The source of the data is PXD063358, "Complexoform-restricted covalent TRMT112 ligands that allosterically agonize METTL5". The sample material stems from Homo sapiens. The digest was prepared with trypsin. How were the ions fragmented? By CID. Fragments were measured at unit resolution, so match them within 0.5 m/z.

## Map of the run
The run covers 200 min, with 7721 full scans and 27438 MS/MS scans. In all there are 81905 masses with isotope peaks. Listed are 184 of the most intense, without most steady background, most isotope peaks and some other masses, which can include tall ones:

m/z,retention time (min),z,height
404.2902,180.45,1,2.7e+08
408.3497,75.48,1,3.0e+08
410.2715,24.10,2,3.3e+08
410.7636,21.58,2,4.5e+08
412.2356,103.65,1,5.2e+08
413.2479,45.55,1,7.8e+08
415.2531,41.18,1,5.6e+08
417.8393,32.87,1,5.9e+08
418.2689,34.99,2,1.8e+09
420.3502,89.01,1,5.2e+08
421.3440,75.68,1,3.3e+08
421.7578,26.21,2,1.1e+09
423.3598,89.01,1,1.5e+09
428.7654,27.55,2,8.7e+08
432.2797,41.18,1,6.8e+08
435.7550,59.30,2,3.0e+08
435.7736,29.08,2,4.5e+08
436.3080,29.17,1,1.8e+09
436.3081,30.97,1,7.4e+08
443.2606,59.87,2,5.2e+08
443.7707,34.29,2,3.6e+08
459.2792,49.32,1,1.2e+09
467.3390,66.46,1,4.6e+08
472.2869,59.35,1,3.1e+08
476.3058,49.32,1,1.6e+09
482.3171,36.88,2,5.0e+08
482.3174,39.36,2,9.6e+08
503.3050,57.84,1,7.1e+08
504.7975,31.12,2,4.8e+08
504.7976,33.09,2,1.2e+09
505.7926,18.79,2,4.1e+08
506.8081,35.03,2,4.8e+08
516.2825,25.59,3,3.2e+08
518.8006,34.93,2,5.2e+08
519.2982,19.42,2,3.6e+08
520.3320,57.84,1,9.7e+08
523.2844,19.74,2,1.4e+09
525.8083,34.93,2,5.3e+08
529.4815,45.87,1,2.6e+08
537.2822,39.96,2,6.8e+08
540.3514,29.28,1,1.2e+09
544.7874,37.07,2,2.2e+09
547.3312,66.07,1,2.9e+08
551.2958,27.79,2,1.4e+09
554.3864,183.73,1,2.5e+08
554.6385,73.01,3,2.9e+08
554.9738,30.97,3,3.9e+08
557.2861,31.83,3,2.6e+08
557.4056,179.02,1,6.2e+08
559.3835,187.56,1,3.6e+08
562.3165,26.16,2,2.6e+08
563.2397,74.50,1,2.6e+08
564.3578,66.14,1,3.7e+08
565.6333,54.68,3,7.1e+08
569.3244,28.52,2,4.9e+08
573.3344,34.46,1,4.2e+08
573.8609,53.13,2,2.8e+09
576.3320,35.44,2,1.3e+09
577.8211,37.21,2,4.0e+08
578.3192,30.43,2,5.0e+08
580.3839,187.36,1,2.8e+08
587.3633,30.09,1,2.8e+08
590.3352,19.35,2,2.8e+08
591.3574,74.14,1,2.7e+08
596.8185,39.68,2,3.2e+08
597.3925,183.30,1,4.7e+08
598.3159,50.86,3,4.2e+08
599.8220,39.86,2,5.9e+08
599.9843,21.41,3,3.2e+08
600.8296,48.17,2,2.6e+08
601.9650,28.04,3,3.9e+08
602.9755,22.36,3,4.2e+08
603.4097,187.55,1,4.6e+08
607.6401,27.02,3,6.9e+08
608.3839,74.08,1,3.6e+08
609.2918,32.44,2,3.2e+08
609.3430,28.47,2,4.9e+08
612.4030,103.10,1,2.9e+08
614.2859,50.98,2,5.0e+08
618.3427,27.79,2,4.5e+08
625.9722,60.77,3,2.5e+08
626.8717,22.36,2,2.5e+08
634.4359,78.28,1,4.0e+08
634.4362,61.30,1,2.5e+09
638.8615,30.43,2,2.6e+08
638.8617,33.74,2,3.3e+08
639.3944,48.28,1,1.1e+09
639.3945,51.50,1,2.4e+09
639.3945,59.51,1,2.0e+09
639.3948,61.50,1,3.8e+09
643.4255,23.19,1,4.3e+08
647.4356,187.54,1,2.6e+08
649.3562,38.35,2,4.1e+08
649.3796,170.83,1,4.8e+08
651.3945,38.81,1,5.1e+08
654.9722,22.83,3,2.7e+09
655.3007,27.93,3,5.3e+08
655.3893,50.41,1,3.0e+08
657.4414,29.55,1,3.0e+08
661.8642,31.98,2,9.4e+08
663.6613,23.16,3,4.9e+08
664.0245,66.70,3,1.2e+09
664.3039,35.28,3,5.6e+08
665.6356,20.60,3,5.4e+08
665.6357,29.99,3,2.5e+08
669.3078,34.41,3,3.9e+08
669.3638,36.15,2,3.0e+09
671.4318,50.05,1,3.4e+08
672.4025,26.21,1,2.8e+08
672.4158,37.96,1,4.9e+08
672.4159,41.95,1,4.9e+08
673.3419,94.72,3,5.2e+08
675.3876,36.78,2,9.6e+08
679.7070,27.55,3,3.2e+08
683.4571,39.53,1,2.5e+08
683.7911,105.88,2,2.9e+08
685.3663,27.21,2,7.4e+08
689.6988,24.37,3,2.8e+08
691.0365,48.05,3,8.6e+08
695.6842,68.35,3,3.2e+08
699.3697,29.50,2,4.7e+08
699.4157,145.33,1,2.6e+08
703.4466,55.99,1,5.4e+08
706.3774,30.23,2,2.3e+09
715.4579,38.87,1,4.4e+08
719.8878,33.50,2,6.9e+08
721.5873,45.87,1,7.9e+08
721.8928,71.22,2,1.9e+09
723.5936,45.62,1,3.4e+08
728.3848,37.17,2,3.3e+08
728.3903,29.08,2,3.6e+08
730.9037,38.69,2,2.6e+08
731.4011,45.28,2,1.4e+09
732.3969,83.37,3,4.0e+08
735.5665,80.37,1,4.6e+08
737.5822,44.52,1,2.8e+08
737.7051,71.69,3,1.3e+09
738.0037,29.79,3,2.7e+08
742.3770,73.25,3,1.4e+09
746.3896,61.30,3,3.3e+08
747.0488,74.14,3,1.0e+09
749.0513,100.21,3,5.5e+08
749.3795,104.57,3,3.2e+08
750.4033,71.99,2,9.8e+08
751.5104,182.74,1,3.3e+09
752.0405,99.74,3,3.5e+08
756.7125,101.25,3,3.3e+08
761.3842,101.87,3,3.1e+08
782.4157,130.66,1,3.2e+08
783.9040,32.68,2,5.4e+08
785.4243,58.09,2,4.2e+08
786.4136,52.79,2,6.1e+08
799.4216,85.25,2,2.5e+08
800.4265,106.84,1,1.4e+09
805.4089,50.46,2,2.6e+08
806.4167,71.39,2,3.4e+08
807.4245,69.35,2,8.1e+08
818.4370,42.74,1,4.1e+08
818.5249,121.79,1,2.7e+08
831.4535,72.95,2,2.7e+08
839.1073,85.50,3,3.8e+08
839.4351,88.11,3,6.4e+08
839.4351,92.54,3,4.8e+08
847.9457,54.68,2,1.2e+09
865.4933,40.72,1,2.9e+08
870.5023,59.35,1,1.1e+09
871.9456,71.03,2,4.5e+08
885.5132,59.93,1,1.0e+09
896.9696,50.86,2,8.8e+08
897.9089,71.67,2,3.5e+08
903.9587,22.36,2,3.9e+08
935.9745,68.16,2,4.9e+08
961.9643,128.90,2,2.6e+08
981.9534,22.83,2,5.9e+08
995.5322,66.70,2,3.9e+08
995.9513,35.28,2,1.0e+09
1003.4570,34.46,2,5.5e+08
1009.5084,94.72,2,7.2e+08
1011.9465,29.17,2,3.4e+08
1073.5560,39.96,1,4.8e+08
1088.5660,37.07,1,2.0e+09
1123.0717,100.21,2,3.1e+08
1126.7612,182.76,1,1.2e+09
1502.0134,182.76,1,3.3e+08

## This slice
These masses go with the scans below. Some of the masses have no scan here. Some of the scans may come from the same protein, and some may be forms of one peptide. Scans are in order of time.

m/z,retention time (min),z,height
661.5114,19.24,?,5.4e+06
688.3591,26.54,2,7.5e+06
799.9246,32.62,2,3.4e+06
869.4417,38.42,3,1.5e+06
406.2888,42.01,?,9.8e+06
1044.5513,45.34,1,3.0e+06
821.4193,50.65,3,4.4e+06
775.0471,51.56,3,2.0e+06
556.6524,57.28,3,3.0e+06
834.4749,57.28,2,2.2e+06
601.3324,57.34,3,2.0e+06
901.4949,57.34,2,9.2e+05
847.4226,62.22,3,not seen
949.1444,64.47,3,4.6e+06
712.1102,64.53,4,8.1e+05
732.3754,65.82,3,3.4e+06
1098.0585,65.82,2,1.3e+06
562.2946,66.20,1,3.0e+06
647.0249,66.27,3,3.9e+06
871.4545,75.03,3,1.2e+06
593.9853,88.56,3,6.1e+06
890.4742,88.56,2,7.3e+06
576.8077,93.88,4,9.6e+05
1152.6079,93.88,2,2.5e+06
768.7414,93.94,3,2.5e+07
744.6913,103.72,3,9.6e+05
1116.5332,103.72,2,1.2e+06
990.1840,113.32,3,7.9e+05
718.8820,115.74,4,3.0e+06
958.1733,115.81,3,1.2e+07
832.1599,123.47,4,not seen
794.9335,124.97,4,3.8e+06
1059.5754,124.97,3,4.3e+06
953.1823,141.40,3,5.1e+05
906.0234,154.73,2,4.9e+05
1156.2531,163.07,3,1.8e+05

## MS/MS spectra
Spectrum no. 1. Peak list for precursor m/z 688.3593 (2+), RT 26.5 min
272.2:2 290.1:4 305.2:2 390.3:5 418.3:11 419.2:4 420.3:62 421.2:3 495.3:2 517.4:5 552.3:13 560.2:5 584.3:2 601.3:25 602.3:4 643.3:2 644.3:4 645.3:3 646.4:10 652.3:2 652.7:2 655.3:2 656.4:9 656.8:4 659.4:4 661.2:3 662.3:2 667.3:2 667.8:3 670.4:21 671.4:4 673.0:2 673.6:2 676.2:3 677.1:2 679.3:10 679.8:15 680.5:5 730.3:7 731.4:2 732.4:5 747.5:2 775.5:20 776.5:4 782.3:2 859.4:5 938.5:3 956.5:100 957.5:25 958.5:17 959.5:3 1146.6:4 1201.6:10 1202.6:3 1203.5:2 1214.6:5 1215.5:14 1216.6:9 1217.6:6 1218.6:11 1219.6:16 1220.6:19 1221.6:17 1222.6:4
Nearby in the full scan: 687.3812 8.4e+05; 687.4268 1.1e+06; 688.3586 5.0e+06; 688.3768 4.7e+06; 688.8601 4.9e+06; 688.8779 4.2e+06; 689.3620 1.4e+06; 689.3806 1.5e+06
Annotation: [(290.1, "y2 +DR"), (644.3, "y6"), (859.4, "y9 +GSA"), (956.5, "y10 +P"), (420.3, "b1 +(tmtpro)-D"), (517.4, "b2 +P"), (661.2, "b4 +GS"), (732.4, "b5 +A"), (1201.6, "b10"), (272.2, "y2-18"), (938.5, "y10-18"), (643.3, "b4-18"), (679.3, "prec-18(2+)"), (421.2, "b1+i"), (957.5, "y10+i"), (1202.6, "b10+i")]
Candidates, best first:
- (tmtpro)-DPGSAPSLGDR (confidence 98%)

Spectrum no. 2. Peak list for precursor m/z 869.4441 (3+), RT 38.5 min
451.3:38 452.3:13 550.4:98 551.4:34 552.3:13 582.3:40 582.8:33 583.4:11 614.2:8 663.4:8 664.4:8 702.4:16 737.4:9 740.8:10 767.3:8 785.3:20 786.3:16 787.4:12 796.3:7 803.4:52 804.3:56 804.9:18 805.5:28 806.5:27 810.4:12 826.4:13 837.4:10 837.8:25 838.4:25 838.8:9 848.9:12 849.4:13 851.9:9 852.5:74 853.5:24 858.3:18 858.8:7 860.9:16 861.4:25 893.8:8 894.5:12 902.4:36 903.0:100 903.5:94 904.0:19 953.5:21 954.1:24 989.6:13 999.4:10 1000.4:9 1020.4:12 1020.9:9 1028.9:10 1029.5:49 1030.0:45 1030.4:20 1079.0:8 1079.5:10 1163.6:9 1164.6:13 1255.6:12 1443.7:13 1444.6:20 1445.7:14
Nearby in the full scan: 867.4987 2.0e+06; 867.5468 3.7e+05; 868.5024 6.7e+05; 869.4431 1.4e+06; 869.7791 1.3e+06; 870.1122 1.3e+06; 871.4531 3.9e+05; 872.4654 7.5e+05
Annotation: [(451.3, "y1 +K(tmtpro)"), (550.4, "y2 +V"), (663.4, "y3 +I"), (1163.6, "y8"), (582.3, "y8(2+)"), (740.8, "y11(2+) +TSQ"), (804.3, "y12(2+) +Q"), (903.0, "y14(2+) +PV"), (953.5, "y15(2+) +T"), (702.4, "b7"), (803.4, "b8 +T"), (999.4, "b10 +PV"), (1443.7, "b14"), (1029.5, "b20(2+)"), (1079.0, "b21(2+) +V"), (796.3, "y12-17(2+)"), (785.3, "b8-18"), (452.3, "y1+i"), (551.4, "y2+i")]
Candidates, best first:
- EAQSSQATPVQTSQPDSSNIVK(tmtpro) (confidence 90%)

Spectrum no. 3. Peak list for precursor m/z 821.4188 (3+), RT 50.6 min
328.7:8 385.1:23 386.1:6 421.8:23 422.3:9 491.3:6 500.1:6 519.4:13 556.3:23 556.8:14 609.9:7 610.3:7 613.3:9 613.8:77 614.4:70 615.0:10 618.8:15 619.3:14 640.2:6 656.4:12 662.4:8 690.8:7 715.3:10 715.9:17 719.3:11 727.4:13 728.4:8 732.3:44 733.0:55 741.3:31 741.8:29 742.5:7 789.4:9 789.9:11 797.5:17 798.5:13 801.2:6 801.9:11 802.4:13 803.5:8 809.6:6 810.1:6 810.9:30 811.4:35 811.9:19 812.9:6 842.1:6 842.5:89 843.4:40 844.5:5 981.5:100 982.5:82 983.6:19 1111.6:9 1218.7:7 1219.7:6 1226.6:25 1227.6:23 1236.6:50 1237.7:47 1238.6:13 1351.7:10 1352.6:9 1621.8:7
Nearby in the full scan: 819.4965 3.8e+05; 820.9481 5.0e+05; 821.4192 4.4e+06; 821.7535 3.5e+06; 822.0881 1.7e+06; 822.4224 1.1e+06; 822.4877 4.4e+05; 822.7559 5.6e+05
Annotation: [(613.3, "y5"), (797.5, "y7 +PS"), (981.5, "y9 +PS"), (1236.6, "y12 +PGT"), (618.8, "y12(2+)"), (1351.7, "y13 +D"), (810.9, "y16(2+) +PGD"), (519.4, "b2 +(tmtpro)-TL"), (656.4, "b3 +H"), (328.7, "b3(2+)"), (727.4, "b4 +A"), (842.5, "b5 +D"), (421.8, "b5(2+)"), (1111.6, "b8 +PGD"), (556.3, "b8(2+)"), (1226.6, "b9 +D"), (613.8, "b9(2+)"), (662.4, "b10(2+) +P"), (690.8, "b11(2+) +G"), (741.3, "b12(2+) +T"), (789.9, "b13(2+) +P"), (1218.7, "y12-18"), (609.9, "y12-18(2+)"), (801.9, "y16-18(2+)"), (732.3, "b12-18(2+)"), (843.4, "b5+i"), (1227.6, "b9+i"), (1237.7, "y12+i"), (1352.6, "y13+i")]
Candidates, best first:
- (tmtpro)-TLHADPGDDPGTPSPSPEVIR (confidence 99%)

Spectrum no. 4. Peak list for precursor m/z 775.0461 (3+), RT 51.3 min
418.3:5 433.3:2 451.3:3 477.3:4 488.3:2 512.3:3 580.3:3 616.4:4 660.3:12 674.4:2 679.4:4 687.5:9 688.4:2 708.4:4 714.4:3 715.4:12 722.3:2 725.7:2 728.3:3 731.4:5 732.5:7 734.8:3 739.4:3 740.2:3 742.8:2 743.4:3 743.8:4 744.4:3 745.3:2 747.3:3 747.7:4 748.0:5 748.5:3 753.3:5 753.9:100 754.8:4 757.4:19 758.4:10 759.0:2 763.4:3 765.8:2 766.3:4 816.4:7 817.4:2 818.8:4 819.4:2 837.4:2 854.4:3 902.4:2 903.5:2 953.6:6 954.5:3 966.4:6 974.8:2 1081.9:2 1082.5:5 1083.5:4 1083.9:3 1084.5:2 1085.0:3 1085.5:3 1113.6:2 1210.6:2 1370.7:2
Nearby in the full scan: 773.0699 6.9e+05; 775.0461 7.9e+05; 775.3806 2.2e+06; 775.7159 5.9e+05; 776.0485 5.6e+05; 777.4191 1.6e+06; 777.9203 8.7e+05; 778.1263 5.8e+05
Annotation: [(488.3, "y4"), (616.4, "y5 +Q"), (687.5, "y6 +A"), (816.4, "y7 +E"), (953.6, "y8 +H"), (477.3, "y8(2+)"), (1082.5, "y9 +E"), (1210.6, "y10 +Q"), (679.4, "y11(2+) +F"), (433.3, "b1 +(tmtpro)-Q"), (580.3, "b2 +M(ox)"), (708.4, "b3 +Q"), (837.4, "b4 +E"), (1113.6, "b6 +EF"), (1370.7, "b8 +QE"), (753.9, "b9(2+) +H"), (818.8, "b10(2+) +E"), (854.4, "b11(2+) +A"), (688.4, "y6+i"), (817.4, "y7+i"), (954.5, "y8+i"), (1083.5, "y9+i")]
Candidates, best first:
- (tmtpro)-QM(ox)QEEFQEHEAQLLSR (confidence 99%)

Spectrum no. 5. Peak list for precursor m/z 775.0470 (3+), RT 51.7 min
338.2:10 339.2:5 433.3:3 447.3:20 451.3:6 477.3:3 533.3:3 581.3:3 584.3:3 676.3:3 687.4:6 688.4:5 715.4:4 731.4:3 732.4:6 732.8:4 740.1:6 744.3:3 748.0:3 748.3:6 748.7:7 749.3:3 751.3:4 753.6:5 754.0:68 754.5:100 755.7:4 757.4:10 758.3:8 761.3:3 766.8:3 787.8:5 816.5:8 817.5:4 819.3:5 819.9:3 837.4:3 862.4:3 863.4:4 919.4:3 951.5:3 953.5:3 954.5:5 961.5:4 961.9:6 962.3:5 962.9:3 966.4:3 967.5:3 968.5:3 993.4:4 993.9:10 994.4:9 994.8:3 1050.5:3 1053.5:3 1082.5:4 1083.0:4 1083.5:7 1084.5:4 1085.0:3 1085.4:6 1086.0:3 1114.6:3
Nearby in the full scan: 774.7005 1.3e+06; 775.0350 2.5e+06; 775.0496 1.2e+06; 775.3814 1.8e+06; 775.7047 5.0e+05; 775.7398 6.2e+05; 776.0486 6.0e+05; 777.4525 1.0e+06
Same precursor as scan 4 and at about the same time. The peaks in common include scan 4's b1, b4, y6, y7, y8, y8(2+) and y9.
Annotation: [(687.4, "y6"), (816.5, "y7 +E"), (953.5, "y8 +H"), (477.3, "y8(2+)"), (1082.5, "y9 +E"), (433.3, "b1 +(tmtpro)-Q"), (837.4, "b4 +M(ox)QE"), (966.4, "b5 +E"), (754.5, "b9(2+)"), (447.3, "y11-18(3+)"), (817.5, "y7+i")]
Candidates, best first:
- (tmtpro)-QM(ox)QEEFQEHEAQLLSR (confidence 90%)

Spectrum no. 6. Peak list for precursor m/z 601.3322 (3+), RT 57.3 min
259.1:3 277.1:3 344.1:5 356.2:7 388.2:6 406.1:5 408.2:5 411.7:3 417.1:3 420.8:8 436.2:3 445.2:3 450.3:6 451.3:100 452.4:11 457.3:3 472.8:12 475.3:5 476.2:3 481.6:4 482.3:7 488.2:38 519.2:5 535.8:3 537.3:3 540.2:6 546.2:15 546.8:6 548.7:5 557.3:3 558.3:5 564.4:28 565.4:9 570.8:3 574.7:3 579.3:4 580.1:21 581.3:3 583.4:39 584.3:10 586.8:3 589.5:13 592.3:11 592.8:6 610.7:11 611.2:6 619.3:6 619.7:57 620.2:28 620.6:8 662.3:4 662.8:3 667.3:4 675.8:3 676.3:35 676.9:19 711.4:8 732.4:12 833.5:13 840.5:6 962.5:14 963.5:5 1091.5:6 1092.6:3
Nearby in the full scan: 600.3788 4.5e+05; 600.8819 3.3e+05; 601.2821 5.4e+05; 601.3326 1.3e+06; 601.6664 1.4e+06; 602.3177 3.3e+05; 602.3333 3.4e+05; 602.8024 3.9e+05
Annotation: [(451.3, "y1 +K(tmtpro)"), (564.4, "y2 +L"), (711.4, "y3 +M(ox)"), (356.2, "y3(2+)"), (840.5, "y4 +E"), (420.8, "y4(2+)"), (535.8, "y6(2+) +TE"), (475.3, "b2 +(tmtpro)-GI"), (732.4, "b4 +QE"), (833.5, "b5 +T"), (962.5, "b6 +E"), (1091.5, "b7 +E"), (546.2, "b7(2+)"), (619.7, "b8(2+) +M(ox)"), (676.3, "b9(2+) +L"), (472.8, "b6-18(2+)"), (610.7, "b8-18(2+)"), (452.4, "y1+i"), (565.4, "y2+i"), (963.5, "b6+i"), (1092.6, "b7+i")]
Candidates, best first:
- (tmtpro)-GIQETEEM(ox)LK(tmtpro) (confidence 99%)

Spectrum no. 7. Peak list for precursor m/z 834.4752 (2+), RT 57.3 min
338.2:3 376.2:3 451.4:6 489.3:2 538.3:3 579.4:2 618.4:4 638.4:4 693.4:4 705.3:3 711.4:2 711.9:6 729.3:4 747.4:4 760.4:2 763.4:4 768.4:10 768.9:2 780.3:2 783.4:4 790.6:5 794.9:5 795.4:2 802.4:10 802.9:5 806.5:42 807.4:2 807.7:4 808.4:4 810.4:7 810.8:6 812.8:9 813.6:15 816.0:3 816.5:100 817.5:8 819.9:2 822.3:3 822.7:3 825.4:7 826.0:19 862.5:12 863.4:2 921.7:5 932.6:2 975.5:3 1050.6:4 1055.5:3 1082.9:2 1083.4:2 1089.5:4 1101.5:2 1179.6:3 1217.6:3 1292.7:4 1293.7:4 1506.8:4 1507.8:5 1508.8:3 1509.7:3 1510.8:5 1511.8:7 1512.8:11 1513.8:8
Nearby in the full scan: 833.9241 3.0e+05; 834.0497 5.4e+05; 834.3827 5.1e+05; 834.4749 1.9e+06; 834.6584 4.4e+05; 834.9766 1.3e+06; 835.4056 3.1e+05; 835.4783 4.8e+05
Annotation: [(451.4, "y1 +K(tmtpro)"), (579.4, "y2 +Q"), (693.4, "y3 +N"), (806.5, "y4 +L"), (921.7, "y5 +D"), (1050.6, "y6 +E"), (1179.6, "y7 +E"), (1292.7, "y8 +L"), (376.2, "b1 +(tmtpro)-A"), (489.3, "b2 +L"), (618.4, "b3 +E"), (747.4, "b4 +E"), (862.5, "b5 +D"), (975.5, "b6 +L"), (1089.5, "b7 +N"), (1217.6, "b8 +Q"), (729.3, "b4-18"), (807.4, "y4+i"), (863.4, "b5+i"), (1293.7, "y8+i")]
Candidates, best first:
- (tmtpro)-ALEEDLNQK(tmtpro) (confidence 99%)

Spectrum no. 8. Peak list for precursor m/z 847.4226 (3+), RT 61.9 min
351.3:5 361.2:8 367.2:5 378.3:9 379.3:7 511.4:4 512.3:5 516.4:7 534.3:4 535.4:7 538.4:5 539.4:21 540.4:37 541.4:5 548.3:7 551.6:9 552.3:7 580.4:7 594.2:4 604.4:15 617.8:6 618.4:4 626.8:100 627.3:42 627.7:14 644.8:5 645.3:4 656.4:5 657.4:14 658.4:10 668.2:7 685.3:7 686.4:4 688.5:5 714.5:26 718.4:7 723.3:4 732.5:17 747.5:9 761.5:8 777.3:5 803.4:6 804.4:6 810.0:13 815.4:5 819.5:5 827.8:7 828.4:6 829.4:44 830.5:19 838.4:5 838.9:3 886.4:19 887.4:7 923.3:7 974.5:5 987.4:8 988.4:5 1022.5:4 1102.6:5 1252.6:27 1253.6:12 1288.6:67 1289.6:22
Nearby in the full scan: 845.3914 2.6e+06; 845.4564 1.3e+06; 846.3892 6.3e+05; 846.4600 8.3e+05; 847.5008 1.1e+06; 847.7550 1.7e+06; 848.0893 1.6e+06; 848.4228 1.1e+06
Annotation: [(548.3, "y6"), (718.4, "y8 +GL"), (886.4, "y10 +PA"), (987.4, "y11 +T"), (1252.6, "y14 +PPA"), (626.8, "y14(2+)"), (604.4, "b3 +(tmtpro)-LGE"), (974.5, "b7"), (1102.6, "b9 +GA"), (1288.6, "b11 +GE"), (887.4, "y10+i"), (988.4, "y11+i"), (1253.6, "y14+i"), (1289.6, "b11+i")]
Candidates, best first:
- (tmtpro)-LGEPDSAGAGEPPATPAGLGSGGDR (confidence 90%)

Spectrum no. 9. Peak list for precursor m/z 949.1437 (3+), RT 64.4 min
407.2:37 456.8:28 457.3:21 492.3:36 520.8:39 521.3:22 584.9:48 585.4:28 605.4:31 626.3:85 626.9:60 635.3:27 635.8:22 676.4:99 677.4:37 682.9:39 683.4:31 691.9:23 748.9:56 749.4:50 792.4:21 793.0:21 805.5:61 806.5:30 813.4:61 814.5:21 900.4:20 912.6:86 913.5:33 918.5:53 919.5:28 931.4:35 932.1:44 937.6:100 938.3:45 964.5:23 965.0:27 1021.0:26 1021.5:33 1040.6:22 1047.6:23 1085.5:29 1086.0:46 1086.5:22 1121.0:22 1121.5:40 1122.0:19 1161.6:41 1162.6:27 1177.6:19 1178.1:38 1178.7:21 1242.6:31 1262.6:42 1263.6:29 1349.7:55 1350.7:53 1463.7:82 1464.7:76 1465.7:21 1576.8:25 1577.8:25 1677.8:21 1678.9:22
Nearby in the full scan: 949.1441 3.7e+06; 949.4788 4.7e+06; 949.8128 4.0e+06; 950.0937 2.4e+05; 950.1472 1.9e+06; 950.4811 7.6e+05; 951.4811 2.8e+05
Annotation: [(492.3, "y4"), (605.4, "y5 +L"), (805.5, "y7 +EA"), (918.5, "y8 +I"), (1047.6, "y9 +E"), (1161.6, "y10 +N"), (1262.6, "y11 +T"), (1349.7, "y12 +S"), (1463.7, "y13 +N"), (1576.8, "y14 +L"), (1677.8, "y15 +T"), (813.4, "b4"), (407.2, "b4(2+)"), (912.6, "b5 +V"), (456.8, "b5(2+)"), (1040.6, "b6 +Q"), (520.8, "b6(2+)"), (584.9, "b7(2+) +Q"), (635.3, "b8(2+) +T"), (691.9, "b9(2+) +L"), (748.9, "b10(2+) +N"), (792.4, "b11(2+) +S"), (965.0, "b14(2+) +TNE"), (1021.5, "b15(2+) +I"), (1121.5, "b17(2+) +EA"), (1177.6, "b18(2+) +L"), (1242.6, "b19(2+) +E"), (676.4, "y6 or b3"), (900.4, "b13(2+) or y8-18"), (1085.5, "y19(2+) or b16(2+)"), (806.5, "y7+i"), (814.5, "b4+i"), (913.5, "b5+i"), (919.5, "y8+i"), (1162.6, "y10+i"), (1263.6, "y11+i"), (1350.7, "y12+i"), (1464.7, "y13+i"), (1577.8, "y14+i"), (1678.9, "y15+i")]
Candidates, best first:
- (tmtpro)-ENQHVQQTLNSTNEIEALETSR (confidence 99%)

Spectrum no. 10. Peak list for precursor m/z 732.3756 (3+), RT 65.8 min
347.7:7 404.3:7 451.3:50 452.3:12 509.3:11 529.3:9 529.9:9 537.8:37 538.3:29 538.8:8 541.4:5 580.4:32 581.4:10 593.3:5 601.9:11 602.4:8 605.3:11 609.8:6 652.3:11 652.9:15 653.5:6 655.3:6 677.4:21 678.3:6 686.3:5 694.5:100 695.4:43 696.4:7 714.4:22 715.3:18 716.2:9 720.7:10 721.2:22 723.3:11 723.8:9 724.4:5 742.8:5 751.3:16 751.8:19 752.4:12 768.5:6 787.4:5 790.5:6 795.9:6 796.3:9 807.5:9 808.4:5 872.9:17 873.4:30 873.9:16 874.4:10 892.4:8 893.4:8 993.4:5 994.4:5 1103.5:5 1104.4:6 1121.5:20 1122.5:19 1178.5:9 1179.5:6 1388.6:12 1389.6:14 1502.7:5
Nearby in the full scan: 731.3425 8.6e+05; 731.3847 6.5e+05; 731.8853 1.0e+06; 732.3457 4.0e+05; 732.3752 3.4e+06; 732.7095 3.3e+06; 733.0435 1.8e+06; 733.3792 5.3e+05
Annotation: [(451.3, "y1 +K(tmtpro)"), (580.4, "y2 +E"), (695.4, "y3 +D"), (601.9, "y7(2+)"), (1388.6, "y8 +W"), (723.3, "y9(2+) +G"), (807.5, "b5"), (993.4, "b6 +W"), (694.5, "b9(2+) +PHC(cam)"), (751.3, "b10(2+) +L"), (873.4, "b12(2+) +DE"), (677.4, "y3-18"), (714.4, "y9-18(2+)"), (605.3, "b8-18(2+)"), (452.3, "y1+i"), (581.4, "y2+i"), (696.4, "y3+i")]
Candidates, best first:
- (tmtpro)-AYNPGWPHC(cam)LDEK(tmtpro) (confidence 99%)

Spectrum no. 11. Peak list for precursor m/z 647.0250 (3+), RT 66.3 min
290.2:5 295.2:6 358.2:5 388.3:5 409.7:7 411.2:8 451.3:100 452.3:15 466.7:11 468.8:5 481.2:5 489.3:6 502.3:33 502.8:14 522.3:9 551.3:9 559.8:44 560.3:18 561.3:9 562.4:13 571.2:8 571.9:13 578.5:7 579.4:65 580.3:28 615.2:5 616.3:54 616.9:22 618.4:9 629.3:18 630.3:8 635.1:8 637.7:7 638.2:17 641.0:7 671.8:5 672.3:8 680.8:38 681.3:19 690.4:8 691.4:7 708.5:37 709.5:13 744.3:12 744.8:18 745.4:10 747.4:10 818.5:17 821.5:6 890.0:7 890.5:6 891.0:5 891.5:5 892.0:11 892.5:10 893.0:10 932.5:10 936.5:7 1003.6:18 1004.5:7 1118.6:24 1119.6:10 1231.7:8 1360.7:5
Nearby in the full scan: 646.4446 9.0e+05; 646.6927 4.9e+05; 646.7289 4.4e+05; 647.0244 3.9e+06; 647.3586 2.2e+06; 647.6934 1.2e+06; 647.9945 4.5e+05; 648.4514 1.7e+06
Annotation: [(451.3, "y1 +K(tmtpro)"), (579.4, "y2 +Q"), (290.2, "y2(2+)"), (708.5, "y3 +E"), (821.5, "y4 +L"), (411.2, "y4(2+)"), (936.5, "y5 +D"), (468.8, "y5(2+)"), (489.3, "b2 +(tmtpro)-AL"), (618.4, "b3 +E"), (747.4, "b4 +E"), (818.5, "b5 +A"), (932.5, "b6 +N"), (466.7, "b6(2+)"), (1003.6, "b7 +A"), (502.3, "b7(2+)"), (1118.6, "b8 +D"), (559.8, "b8(2+)"), (1231.7, "b9 +L"), (616.3, "b9(2+)"), (1360.7, "b10 +E"), (680.8, "b10(2+)"), (744.8, "b11(2+) +Q"), (562.4, "y2-17"), (690.4, "y3-18"), (671.8, "b10-18(2+)"), (551.3, "b8-18(2+) or b8-17(2+)"), (641.0, "prec-18(3+)"), (452.3, "y1+i"), (580.3, "y2+i"), (709.5, "y3+i"), (1004.5, "b7+i"), (1119.6, "b8+i")]
Candidates, best first:
- (tmtpro)-ALEEANADLEQK(tmtpro) (confidence 99%)

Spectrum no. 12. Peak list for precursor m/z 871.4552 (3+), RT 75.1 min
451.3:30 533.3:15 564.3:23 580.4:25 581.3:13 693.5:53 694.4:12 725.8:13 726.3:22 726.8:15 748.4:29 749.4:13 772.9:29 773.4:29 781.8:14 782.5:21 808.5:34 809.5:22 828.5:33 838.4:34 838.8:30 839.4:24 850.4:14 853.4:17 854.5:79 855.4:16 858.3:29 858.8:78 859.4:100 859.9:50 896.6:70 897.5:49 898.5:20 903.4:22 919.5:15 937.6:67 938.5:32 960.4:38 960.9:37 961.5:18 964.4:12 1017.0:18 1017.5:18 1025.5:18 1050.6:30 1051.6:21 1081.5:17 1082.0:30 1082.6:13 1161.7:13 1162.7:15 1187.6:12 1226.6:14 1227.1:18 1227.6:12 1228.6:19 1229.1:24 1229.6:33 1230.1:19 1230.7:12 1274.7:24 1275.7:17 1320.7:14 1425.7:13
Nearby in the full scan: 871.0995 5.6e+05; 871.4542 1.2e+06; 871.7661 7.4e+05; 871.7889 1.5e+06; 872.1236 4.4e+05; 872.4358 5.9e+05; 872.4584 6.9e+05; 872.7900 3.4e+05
Annotation: [(451.3, "y1 +K(tmtpro)"), (580.4, "y2 +E"), (693.5, "y3 +L"), (808.5, "y4 +D"), (937.6, "y5 +E"), (1050.6, "y6 +I"), (1187.6, "y7 +H"), (1274.7, "y8 +S"), (564.3, "b3 +(tmtpro)-GSD"), (748.4, "b5 +AL"), (964.4, "b7 +SE"), (1425.7, "b12"), (781.8, "b13(2+) +H"), (838.4, "b14(2+) +I"), (903.4, "b15(2+) +E"), (960.4, "b16(2+) +D"), (1017.5, "b17(2+) +L"), (1081.5, "b18(2+) +E"), (919.5, "y5-18"), (1320.7, "b11-18"), (772.9, "b13-18(2+)"), (694.4, "y3+i"), (749.4, "b5+i"), (809.5, "y4+i"), (938.5, "y5+i"), (1051.6, "y6+i"), (1275.7, "y8+i")]
Candidates, best first:
- (tmtpro)-GSDALSETSSVSHIEDLEK(tmtpro) (confidence 99%)

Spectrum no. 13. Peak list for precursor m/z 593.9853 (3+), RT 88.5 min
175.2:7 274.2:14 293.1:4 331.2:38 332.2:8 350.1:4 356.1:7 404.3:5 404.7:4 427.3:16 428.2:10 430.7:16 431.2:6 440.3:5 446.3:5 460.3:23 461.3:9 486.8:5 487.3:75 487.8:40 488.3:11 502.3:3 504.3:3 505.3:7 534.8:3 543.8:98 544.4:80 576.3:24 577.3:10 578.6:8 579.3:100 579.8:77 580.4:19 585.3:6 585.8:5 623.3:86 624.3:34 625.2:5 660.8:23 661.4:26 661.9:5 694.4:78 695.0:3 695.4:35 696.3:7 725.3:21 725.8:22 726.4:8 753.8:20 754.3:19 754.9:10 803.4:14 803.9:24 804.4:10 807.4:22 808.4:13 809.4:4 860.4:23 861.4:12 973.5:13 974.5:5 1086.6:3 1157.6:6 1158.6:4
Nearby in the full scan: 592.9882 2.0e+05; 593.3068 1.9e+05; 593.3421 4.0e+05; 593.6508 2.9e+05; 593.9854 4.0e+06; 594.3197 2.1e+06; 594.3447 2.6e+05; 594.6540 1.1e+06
Annotation: [(175.2, "y1 +R"), (274.2, "y2 +V"), (331.2, "y3 +G"), (460.3, "y4 +E"), (623.3, "y5 +Y"), (694.4, "y6 +A"), (807.4, "y7 +L"), (404.3, "y7(2+)"), (505.3, "b2 +(tmtpro)-EA"), (860.4, "b5 +PEE"), (430.7, "b5(2+)"), (973.5, "b6 +L"), (1086.6, "b7 +L"), (543.8, "b7(2+)"), (1157.6, "b8 +A"), (579.3, "b8(2+)"), (660.8, "b9(2+) +Y"), (725.8, "b10(2+) +E"), (753.8, "b11(2+) +G"), (803.9, "b12(2+) +V"), (534.8, "b7-18(2+)"), (487.3, "b6(2+) or b2-18"), (461.3, "y4+i"), (624.3, "y5+i"), (808.4, "y7+i"), (861.4, "b5+i"), (974.5, "b6+i"), (1158.6, "b8+i")]
Candidates, best first:
- (tmtpro)-EAPEELLAYEGVR (confidence 99%)

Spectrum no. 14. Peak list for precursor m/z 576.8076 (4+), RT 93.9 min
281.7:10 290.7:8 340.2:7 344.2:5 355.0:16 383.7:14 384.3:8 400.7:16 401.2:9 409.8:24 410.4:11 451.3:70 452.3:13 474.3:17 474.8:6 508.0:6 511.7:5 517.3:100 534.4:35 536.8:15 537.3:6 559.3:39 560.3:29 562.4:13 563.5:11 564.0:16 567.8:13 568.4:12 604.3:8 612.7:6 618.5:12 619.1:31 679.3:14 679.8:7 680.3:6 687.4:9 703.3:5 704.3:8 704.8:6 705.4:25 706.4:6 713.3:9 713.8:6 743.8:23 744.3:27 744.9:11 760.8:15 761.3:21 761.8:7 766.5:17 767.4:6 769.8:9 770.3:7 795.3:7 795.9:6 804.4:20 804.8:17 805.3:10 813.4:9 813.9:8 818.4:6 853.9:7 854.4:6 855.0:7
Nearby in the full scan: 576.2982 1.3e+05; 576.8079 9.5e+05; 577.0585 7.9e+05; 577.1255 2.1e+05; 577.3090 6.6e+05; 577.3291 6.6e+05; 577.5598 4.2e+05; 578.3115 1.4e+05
Annotation: [(451.3, "y1 +K(tmtpro)"), (766.5, "y4 +SVE"), (744.3, "y10(2+)"), (604.3, "b3 +(tmtpro)-ALD"), (705.4, "b4 +T"), (818.4, "b5 +L"), (713.3, "b10(2+)"), (769.8, "b11(2+) +I"), (813.4, "b12(2+) +S"), (562.4, "y2-18"), (687.4, "b4-18"), (679.3, "y3 or y9(2+)"), (452.3, "y1+i"), (706.4, "b4+i"), (767.4, "y4+i")]
Candidates, best first:
- (tmtpro)-ALDTLEDDM(ox)TISVEK(tmtpro) (confidence 99%)

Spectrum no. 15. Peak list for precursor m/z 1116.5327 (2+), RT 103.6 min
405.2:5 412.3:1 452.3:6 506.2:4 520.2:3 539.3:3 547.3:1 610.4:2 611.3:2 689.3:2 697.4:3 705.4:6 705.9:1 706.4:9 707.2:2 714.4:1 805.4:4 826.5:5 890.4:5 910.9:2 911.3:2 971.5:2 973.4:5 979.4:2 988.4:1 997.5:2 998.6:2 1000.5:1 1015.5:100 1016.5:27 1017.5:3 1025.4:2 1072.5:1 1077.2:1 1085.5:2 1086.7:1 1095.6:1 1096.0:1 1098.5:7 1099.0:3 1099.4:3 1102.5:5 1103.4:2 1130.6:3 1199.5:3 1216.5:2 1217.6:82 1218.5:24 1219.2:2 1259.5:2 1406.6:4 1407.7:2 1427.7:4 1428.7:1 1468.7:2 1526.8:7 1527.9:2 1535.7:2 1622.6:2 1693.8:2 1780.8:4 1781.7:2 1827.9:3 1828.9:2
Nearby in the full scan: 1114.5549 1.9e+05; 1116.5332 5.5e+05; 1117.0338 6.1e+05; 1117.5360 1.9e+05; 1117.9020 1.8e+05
Annotation: [(405.2, "y3 +TER"), (520.2, "y4 +D"), (706.4, "y6 +GE"), (805.4, "y7 +V"), (1015.5, "y9 +PL"), (1130.6, "y10 +D"), (1406.6, "y12 +FE"), (1535.7, "y13 +E"), (1780.8, "y16 +SAS"), (452.3, "b1 +(tmtpro)-F"), (539.3, "b2 +S"), (610.4, "b3 +A"), (697.4, "b4 +S"), (826.5, "b5 +E"), (973.4, "b6 +F"), (1102.5, "b7 +E"), (1217.6, "b8 +D"), (1427.7, "b10 +PL"), (1526.8, "b11 +V"), (1827.9, "b14 +GED"), (997.5, "y9-18"), (1199.5, "b8-18"), (707.2, "y6+i"), (1016.5, "y9+i"), (1103.4, "b7+i"), (1218.5, "b8+i"), (1407.7, "y12+i"), (1428.7, "b10+i"), (1527.9, "b11+i"), (1781.7, "y16+i"), (1828.9, "b14+i")]
Candidates, best first:
- (tmtpro)-FSASEFEDPLVGEDTER (confidence 99%)

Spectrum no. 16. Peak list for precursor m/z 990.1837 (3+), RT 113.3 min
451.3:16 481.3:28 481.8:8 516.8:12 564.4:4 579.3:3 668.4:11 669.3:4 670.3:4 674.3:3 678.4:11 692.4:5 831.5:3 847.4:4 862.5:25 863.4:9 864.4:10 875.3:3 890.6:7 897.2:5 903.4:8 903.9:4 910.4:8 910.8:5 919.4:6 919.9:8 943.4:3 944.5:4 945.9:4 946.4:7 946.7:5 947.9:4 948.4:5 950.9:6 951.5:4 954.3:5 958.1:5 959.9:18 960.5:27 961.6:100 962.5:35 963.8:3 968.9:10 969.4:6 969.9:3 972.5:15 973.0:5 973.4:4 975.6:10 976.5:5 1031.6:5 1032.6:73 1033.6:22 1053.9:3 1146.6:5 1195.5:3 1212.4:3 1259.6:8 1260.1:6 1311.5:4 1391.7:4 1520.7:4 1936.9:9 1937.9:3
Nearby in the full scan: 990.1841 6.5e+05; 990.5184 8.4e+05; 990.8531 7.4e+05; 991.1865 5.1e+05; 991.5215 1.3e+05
Annotation: [(451.3, "y1 +K(tmtpro)"), (564.4, "y2 +L"), (678.4, "y3 +N"), (864.4, "y5 +GE"), (961.6, "y6 +P"), (481.3, "y6(2+)"), (1032.6, "y7 +A"), (516.8, "y7(2+)"), (1053.9, "y17(2+)"), (579.3, "b5"), (692.4, "b6 +L"), (862.5, "b8 +GI"), (975.6, "b9 +L"), (1391.7, "b13"), (1520.7, "b14 +E"), (919.9, "b17(2+) +TDT"), (1936.9, "b18 +V"), (968.9, "b18(2+)"), (1259.6, "b24(2+)"), (847.4, "y5-17"), (943.4, "y6-18"), (944.5, "y6-17"), (910.4, "b17-18(2+)"), (959.9, "b18-18(2+)"), (863.4, "b8+i"), (962.5, "y6+i"), (976.5, "b9+i"), (1033.6, "y7+i"), (1937.9, "b18+i")]
Candidates, best first:
- HNVEVLGILSDDVETDTVAPGENLK(tmtpro) (confidence 99%)

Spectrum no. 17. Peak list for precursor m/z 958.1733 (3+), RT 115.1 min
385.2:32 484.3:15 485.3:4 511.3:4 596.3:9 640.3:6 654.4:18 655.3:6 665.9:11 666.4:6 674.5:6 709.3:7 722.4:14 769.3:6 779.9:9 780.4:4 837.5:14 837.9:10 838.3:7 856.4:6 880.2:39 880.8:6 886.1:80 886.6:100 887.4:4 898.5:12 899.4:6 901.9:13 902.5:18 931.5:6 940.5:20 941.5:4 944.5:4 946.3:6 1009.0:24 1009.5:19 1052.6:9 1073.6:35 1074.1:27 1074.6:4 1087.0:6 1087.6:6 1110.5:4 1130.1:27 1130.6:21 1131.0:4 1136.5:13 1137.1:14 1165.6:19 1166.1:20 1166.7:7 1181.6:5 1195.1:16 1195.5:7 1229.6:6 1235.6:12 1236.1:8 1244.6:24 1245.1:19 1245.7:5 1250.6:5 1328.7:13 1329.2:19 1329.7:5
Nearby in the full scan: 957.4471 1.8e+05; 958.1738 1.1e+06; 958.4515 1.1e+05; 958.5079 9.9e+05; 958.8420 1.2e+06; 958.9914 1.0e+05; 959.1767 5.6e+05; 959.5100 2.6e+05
Annotation: [(385.2, "y3 +PLR"), (484.3, "y4 +V"), (654.4, "y6 +GI"), (769.3, "y7 +D"), (898.5, "y8 +E"), (665.9, "y9(2+) +K(tmtpro)"), (722.4, "y10(2+) +I"), (779.9, "y11(2+) +D"), (837.5, "y12(2+) +D"), (901.9, "y13(2+) +E"), (1009.0, "y15(2+) +LT"), (1073.6, "y16(2+) +E"), (1130.6, "y17(2+) +L"), (1166.1, "y18(2+) +A"), (1229.6, "y19(2+) +Q"), (1329.2, "y21(2+) +PT"), (886.6, "y21(3+)"), (856.4, "b8"), (1195.1, "b19(2+)"), (1244.6, "b20(2+) +V"), (596.3, "b6-18"), (709.3, "b7-18"), (1181.6, "b11-18"), (1235.6, "b20-18(2+)"), (1052.6, "b16(2+) or b10-18"), (485.3, "y4+i"), (655.3, "y6+i"), (899.4, "y8+i")]
Candidates, best first:
- SEPTQALELTEDDIK(tmtpro)EDGIVPLR (confidence 99%)

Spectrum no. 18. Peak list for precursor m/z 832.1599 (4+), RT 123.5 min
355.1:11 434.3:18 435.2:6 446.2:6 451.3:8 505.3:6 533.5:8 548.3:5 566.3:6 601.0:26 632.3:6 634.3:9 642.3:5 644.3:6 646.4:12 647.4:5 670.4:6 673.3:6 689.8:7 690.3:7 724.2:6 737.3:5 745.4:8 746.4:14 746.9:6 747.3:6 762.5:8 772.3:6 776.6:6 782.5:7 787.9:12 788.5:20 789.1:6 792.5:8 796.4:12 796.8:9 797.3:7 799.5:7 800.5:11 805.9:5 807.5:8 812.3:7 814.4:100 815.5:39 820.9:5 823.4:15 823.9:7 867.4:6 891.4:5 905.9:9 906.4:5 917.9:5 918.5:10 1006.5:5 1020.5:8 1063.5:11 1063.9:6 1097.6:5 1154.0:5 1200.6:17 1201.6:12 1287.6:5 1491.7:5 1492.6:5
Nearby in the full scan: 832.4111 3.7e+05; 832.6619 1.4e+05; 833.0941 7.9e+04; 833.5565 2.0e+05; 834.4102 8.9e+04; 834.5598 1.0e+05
Annotation: [(434.3, "y4"), (646.4, "y6 +LV"), (745.4, "y7 +V"), (1200.6, "y11"), (601.0, "y11(2+)"), (1287.6, "y12 +S"), (644.3, "y12(2+)"), (867.4, "y16(2+)"), (917.9, "y17(2+) +T"), (505.3, "b2 +(tmtpro)-SL"), (634.3, "b3 +E"), (762.5, "b4 +Q"), (891.4, "b5 +E"), (1006.5, "b6 +D"), (1491.7, "b10"), (746.4, "b10(2+)"), (796.8, "b11(2+) +T"), (905.9, "b13(2+) +AF"), (1063.5, "b16(2+) +DLS"), (435.2, "y4+i"), (647.4, "y6+i"), (1201.6, "y11+i"), (1492.6, "b10+i")]
Candidates, best first:
- (tmtpro)-SLEQEDQEDITAFDLSPDNEVLVTASR (confidence 99%)

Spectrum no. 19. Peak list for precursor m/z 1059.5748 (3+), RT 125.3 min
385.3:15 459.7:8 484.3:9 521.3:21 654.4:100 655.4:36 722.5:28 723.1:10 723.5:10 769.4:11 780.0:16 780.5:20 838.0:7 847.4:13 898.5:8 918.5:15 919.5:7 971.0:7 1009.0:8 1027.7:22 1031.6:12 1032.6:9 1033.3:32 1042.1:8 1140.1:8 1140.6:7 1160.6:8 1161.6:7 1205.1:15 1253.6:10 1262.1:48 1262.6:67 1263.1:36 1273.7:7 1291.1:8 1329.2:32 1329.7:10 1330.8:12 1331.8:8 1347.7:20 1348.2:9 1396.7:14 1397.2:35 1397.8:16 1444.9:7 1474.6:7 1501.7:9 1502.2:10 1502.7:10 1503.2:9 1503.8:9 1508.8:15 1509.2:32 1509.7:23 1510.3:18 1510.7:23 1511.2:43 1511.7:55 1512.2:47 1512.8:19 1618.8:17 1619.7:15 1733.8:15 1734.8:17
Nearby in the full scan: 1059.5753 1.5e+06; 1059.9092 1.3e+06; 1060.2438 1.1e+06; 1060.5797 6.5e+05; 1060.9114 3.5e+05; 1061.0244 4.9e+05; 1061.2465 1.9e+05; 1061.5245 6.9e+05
Against scan 17, this peptide measures about 304.20 Da heavier. The peaks in common include scan 17's y6, y7, y8, y10(2+), y11(2+), y12(2+), y15(2+) and y21(2+). Moved by the same mass: that scan's b8 to 1160.6.
Annotation: [(385.3, "y3 +PLR"), (484.3, "y4 +V"), (654.4, "y6 +GI"), (769.4, "y7 +D"), (898.5, "y8 +E"), (1330.8, "y9 +K(tmtpro)"), (722.5, "y10(2+) +I"), (780.0, "y11(2+) +D"), (838.0, "y12(2+) +D"), (1009.0, "y15(2+) +LTE"), (1329.2, "y21(2+)"), (521.3, "b2 +(tmtpro)-SE"), (847.4, "b5 +PTQ"), (918.5, "b6 +A"), (459.7, "b6(2+)"), (1031.6, "b7 +L"), (1160.6, "b8 +E"), (1273.7, "b9 +L"), (1618.8, "b12 +TED"), (1733.8, "b13 +D"), (1140.1, "b15(2+) +IK(tmtpro)"), (1205.1, "b16(2+) +E"), (1262.6, "b17(2+) +D"), (1291.1, "b18(2+) +G"), (1397.2, "b20(2+) +IV"), (1502.2, "b22(2+) +PL"), (1253.6, "b17-17(2+) or b17-18(2+)"), (655.4, "y6+i"), (919.5, "b6+i"), (1032.6, "b7+i"), (1331.8, "y9+i"), (1619.7, "b12+i"), (1734.8, "b13+i")]
Candidates, best first:
- (tmtpro)-SEPTQALELTEDDIK(tmtpro)EDGIVPLR (confidence 99%)

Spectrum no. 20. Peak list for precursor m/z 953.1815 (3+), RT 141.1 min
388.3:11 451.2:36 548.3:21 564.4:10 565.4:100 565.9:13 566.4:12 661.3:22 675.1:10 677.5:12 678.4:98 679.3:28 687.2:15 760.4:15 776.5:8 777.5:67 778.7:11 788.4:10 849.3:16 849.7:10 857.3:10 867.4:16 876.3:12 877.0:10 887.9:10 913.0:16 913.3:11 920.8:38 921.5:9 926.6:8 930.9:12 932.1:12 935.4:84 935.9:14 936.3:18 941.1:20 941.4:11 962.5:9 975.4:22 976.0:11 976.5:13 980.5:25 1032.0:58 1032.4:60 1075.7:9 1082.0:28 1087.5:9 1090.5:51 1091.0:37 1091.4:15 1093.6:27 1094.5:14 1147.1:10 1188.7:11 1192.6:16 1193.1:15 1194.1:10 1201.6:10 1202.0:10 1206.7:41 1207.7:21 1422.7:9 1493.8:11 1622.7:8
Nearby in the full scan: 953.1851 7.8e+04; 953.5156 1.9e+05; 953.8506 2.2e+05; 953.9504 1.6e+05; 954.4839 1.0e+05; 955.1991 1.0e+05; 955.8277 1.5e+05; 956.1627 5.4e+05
Annotation: [(451.2, "y1 +K(tmtpro)"), (565.4, "y2 +N"), (678.4, "y3 +L"), (777.5, "y4 +V"), (1202.0, "y19(2+)"), (867.4, "b8"), (980.5, "b9 +I"), (1093.6, "b10 +I"), (1206.7, "b11 +L"), (1422.7, "b13 +SE"), (1493.8, "b14 +A"), (1622.7, "b15 +E"), (876.3, "b16(2+) +E"), (941.1, "b17(2+) +E"), (1090.5, "b20(2+) +SLV"), (1147.1, "b21(2+) +L"), (548.3, "y2-17"), (1192.6, "y19-18(2+)"), (849.3, "b8-18"), (962.5, "b9-18"), (1188.7, "b11-18"), (1032.0, "b19-18(2+)"), (679.3, "y3+i"), (1094.5, "b10+i"), (1207.7, "b11+i")]
Candidates, best first:
- EPQTPTNVIILSEAEEESLVLNK(tmtpro) (confidence 99%)

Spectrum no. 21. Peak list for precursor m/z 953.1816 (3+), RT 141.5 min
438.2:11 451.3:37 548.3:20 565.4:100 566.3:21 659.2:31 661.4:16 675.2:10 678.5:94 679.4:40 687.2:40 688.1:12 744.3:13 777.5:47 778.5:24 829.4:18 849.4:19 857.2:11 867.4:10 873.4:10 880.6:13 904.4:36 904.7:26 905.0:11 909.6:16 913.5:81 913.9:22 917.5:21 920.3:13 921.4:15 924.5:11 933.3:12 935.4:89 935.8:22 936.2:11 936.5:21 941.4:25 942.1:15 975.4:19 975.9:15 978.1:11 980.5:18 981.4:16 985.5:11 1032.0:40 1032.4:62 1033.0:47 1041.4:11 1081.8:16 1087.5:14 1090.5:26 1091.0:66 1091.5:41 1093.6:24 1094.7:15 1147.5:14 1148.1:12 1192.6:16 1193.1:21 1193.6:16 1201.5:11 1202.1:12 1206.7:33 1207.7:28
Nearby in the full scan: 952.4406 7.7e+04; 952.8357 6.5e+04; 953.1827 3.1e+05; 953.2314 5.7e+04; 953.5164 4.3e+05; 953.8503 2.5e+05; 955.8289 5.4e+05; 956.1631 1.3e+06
Same precursor as scan 20 and at about the same time. Recurring here: that scan's b9, b10, b11, b17(2+), y1, y2, y3 and y4.
Annotation: [(451.3, "y1 +K(tmtpro)"), (565.4, "y2 +N"), (678.5, "y3 +L"), (777.5, "y4 +V"), (867.4, "b8"), (980.5, "b9 +I"), (1093.6, "b10 +I"), (1206.7, "b11 +L"), (941.4, "b17(2+)"), (1091.0, "b20(2+) +SLV"), (661.4, "y3-17"), (438.2, "b4-18"), (849.4, "b8-18"), (975.4, "b18-18(2+)"), (1032.0, "b19-18(2+)"), (566.3, "y2+i"), (679.4, "y3+i"), (778.5, "y4+i"), (1094.7, "b10+i"), (1207.7, "b11+i")]
Candidates, best first:
- EPQTPTNVIILSEAEEESLVLNK(tmtpro) (confidence 90%)

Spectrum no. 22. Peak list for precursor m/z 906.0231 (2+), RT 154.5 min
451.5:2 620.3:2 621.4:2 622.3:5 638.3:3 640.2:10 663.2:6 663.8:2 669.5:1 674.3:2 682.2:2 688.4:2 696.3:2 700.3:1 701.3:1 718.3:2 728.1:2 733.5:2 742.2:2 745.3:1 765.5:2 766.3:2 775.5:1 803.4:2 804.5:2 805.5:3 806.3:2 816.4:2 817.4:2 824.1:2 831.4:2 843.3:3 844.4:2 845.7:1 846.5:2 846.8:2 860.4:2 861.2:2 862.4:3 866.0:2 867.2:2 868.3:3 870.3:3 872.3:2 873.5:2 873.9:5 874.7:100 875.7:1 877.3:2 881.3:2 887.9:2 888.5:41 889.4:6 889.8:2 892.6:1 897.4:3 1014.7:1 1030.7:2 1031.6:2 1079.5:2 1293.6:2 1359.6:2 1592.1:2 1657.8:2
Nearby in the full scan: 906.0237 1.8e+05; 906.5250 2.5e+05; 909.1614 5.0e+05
Annotation: -
Candidates, best first: no reliable match

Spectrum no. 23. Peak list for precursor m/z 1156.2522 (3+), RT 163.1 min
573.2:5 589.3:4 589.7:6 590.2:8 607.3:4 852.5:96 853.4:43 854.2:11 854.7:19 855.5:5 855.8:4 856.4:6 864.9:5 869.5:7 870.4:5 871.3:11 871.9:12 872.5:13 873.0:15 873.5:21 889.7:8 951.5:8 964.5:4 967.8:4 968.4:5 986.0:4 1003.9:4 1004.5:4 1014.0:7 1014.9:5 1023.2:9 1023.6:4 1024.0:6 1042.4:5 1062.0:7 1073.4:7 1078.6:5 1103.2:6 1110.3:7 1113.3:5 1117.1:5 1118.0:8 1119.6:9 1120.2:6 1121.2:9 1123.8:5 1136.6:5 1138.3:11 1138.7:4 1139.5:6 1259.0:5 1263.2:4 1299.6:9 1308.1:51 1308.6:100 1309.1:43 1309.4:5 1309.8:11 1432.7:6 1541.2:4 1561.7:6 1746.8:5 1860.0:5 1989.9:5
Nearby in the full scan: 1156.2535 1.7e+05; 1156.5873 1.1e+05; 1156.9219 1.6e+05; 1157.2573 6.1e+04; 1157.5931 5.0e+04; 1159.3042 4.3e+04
Annotation: [(852.5, "y8"), (951.5, "y9 +V"), (1136.6, "y11 +GQ"), (1432.7, "b9"), (1746.8, "b12 +QSV"), (1860.0, "b13 +L"), (1023.6, "b15(2+) +EG"), (1308.6, "b21(2+)"), (1119.6, "y11-17"), (1299.6, "b21-18(2+) or b21-17(2+)"), (853.4, "y8+i")]
Candidates, best first:
- (tmtpro)-LQEQEEEELQSVLEGVADGQVPPSAIDPR (confidence 90%)

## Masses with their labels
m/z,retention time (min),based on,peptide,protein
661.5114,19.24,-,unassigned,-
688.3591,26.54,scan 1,(tmtpro)-DPGSAPSLGDR,POLD1
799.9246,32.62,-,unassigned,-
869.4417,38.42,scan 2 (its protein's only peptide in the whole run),EAQSSQATPVQTSQPDSSNIVK(tmtpro),XRN1 (rests on one peptide)
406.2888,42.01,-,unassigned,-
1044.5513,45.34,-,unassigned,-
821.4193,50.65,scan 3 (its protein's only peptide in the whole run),(tmtpro)-TLHADPGDDPGTPSPSPEVIR,GMIP (rests on one peptide)
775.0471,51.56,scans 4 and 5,(tmtpro)-QM(ox)QEEFQEHEAQLLSR,MUL1
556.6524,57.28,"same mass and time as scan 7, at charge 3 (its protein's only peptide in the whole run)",(tmtpro)-ALEEDLNQK(tmtpro),STK10 (rests on one peptide)
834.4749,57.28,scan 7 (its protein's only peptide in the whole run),(tmtpro)-ALEEDLNQK(tmtpro),STK10 (rests on one peptide)
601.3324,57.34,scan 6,(tmtpro)-GIQETEEM(ox)LK(tmtpro),MUL1
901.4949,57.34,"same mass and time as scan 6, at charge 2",(tmtpro)-GIQETEEM(ox)LK(tmtpro),MUL1
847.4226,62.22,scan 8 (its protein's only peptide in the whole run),(tmtpro)-LGEPDSAGAGEPPATPAGLGSGGDR,DMWD (rests on one peptide)
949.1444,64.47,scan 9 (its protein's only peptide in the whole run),(tmtpro)-ENQHVQQTLNSTNEIEALETSR,FBXO5 (rests on one peptide)
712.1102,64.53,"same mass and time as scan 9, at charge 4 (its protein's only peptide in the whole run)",(tmtpro)-ENQHVQQTLNSTNEIEALETSR,FBXO5 (rests on one peptide)
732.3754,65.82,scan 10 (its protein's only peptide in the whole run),(tmtpro)-AYNPGWPHC(cam)LDEK(tmtpro),ALOX15B (rests on one peptide)
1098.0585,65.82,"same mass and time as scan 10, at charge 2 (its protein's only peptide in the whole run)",(tmtpro)-AYNPGWPHC(cam)LDEK(tmtpro),ALOX15B (rests on one peptide)
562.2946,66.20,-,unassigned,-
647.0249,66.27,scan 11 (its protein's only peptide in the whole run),(tmtpro)-ALEEANADLEQK(tmtpro),"KRT27 (or a close relative), a contaminant (rests on one peptide)"
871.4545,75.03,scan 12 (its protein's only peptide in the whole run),(tmtpro)-GSDALSETSSVSHIEDLEK(tmtpro),PDXDC1 (rests on one peptide)
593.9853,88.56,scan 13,(tmtpro)-EAPEELLAYEGVR,TBL3
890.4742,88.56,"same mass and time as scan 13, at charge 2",(tmtpro)-EAPEELLAYEGVR,TBL3
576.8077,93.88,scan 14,(tmtpro)-ALDTLEDDM(ox)TISVEK(tmtpro),FDFT1
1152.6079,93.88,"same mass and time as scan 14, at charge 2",(tmtpro)-ALDTLEDDM(ox)TISVEK(tmtpro),FDFT1
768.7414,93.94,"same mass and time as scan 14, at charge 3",(tmtpro)-ALDTLEDDM(ox)TISVEK(tmtpro),FDFT1
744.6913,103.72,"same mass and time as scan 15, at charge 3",(tmtpro)-FSASEFEDPLVGEDTER,FDFT1
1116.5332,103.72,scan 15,(tmtpro)-FSASEFEDPLVGEDTER,FDFT1
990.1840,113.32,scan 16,HNVEVLGILSDDVETDTVAPGENLK(tmtpro),GSPT1
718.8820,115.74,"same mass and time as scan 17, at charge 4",SEPTQALELTEDDIK(tmtpro)EDGIVPLR,TXNL1
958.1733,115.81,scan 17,SEPTQALELTEDDIK(tmtpro)EDGIVPLR,TXNL1
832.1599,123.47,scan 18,(tmtpro)-SLEQEDQEDITAFDLSPDNEVLVTASR,TBL3
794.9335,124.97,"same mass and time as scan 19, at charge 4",(tmtpro)-SEPTQALELTEDDIK(tmtpro)EDGIVPLR,TXNL1
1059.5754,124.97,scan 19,(tmtpro)-SEPTQALELTEDDIK(tmtpro)EDGIVPLR,TXNL1
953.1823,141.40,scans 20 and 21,EPQTPTNVIILSEAEEESLVLNK(tmtpro),NUP88
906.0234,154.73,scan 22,unassigned,-
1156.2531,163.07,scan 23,(tmtpro)-LQEQEEEELQSVLEGVADGQVPPSAIDPR,POLD1

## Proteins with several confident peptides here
- Scans 1 and 23: 2 peptides of DNA polymerase delta catalytic subunit (POLD1, P28340). These scans cover residues 50-78 and 911-921 of its 1107 residues.
- Scans 4, 5 and 6: 2 peptides of Mitochondrial ubiquitin ligase activator of NFKB 1 (MUL1, Q969V5). These scans cover residues 181-190 and 274-289 of its 352 residues.
- Scans 13 and 18: 2 peptides of Transducin beta-like protein 3 (TBL3, Q12788). These scans cover residues 60-86 and 742-754 of its 808 residues.
- Scans 14 and 15: 2 peptides of Squalene synthase (FDFT1, P37268). These scans cover residues 78-92 and 187-203 of its 417 residues.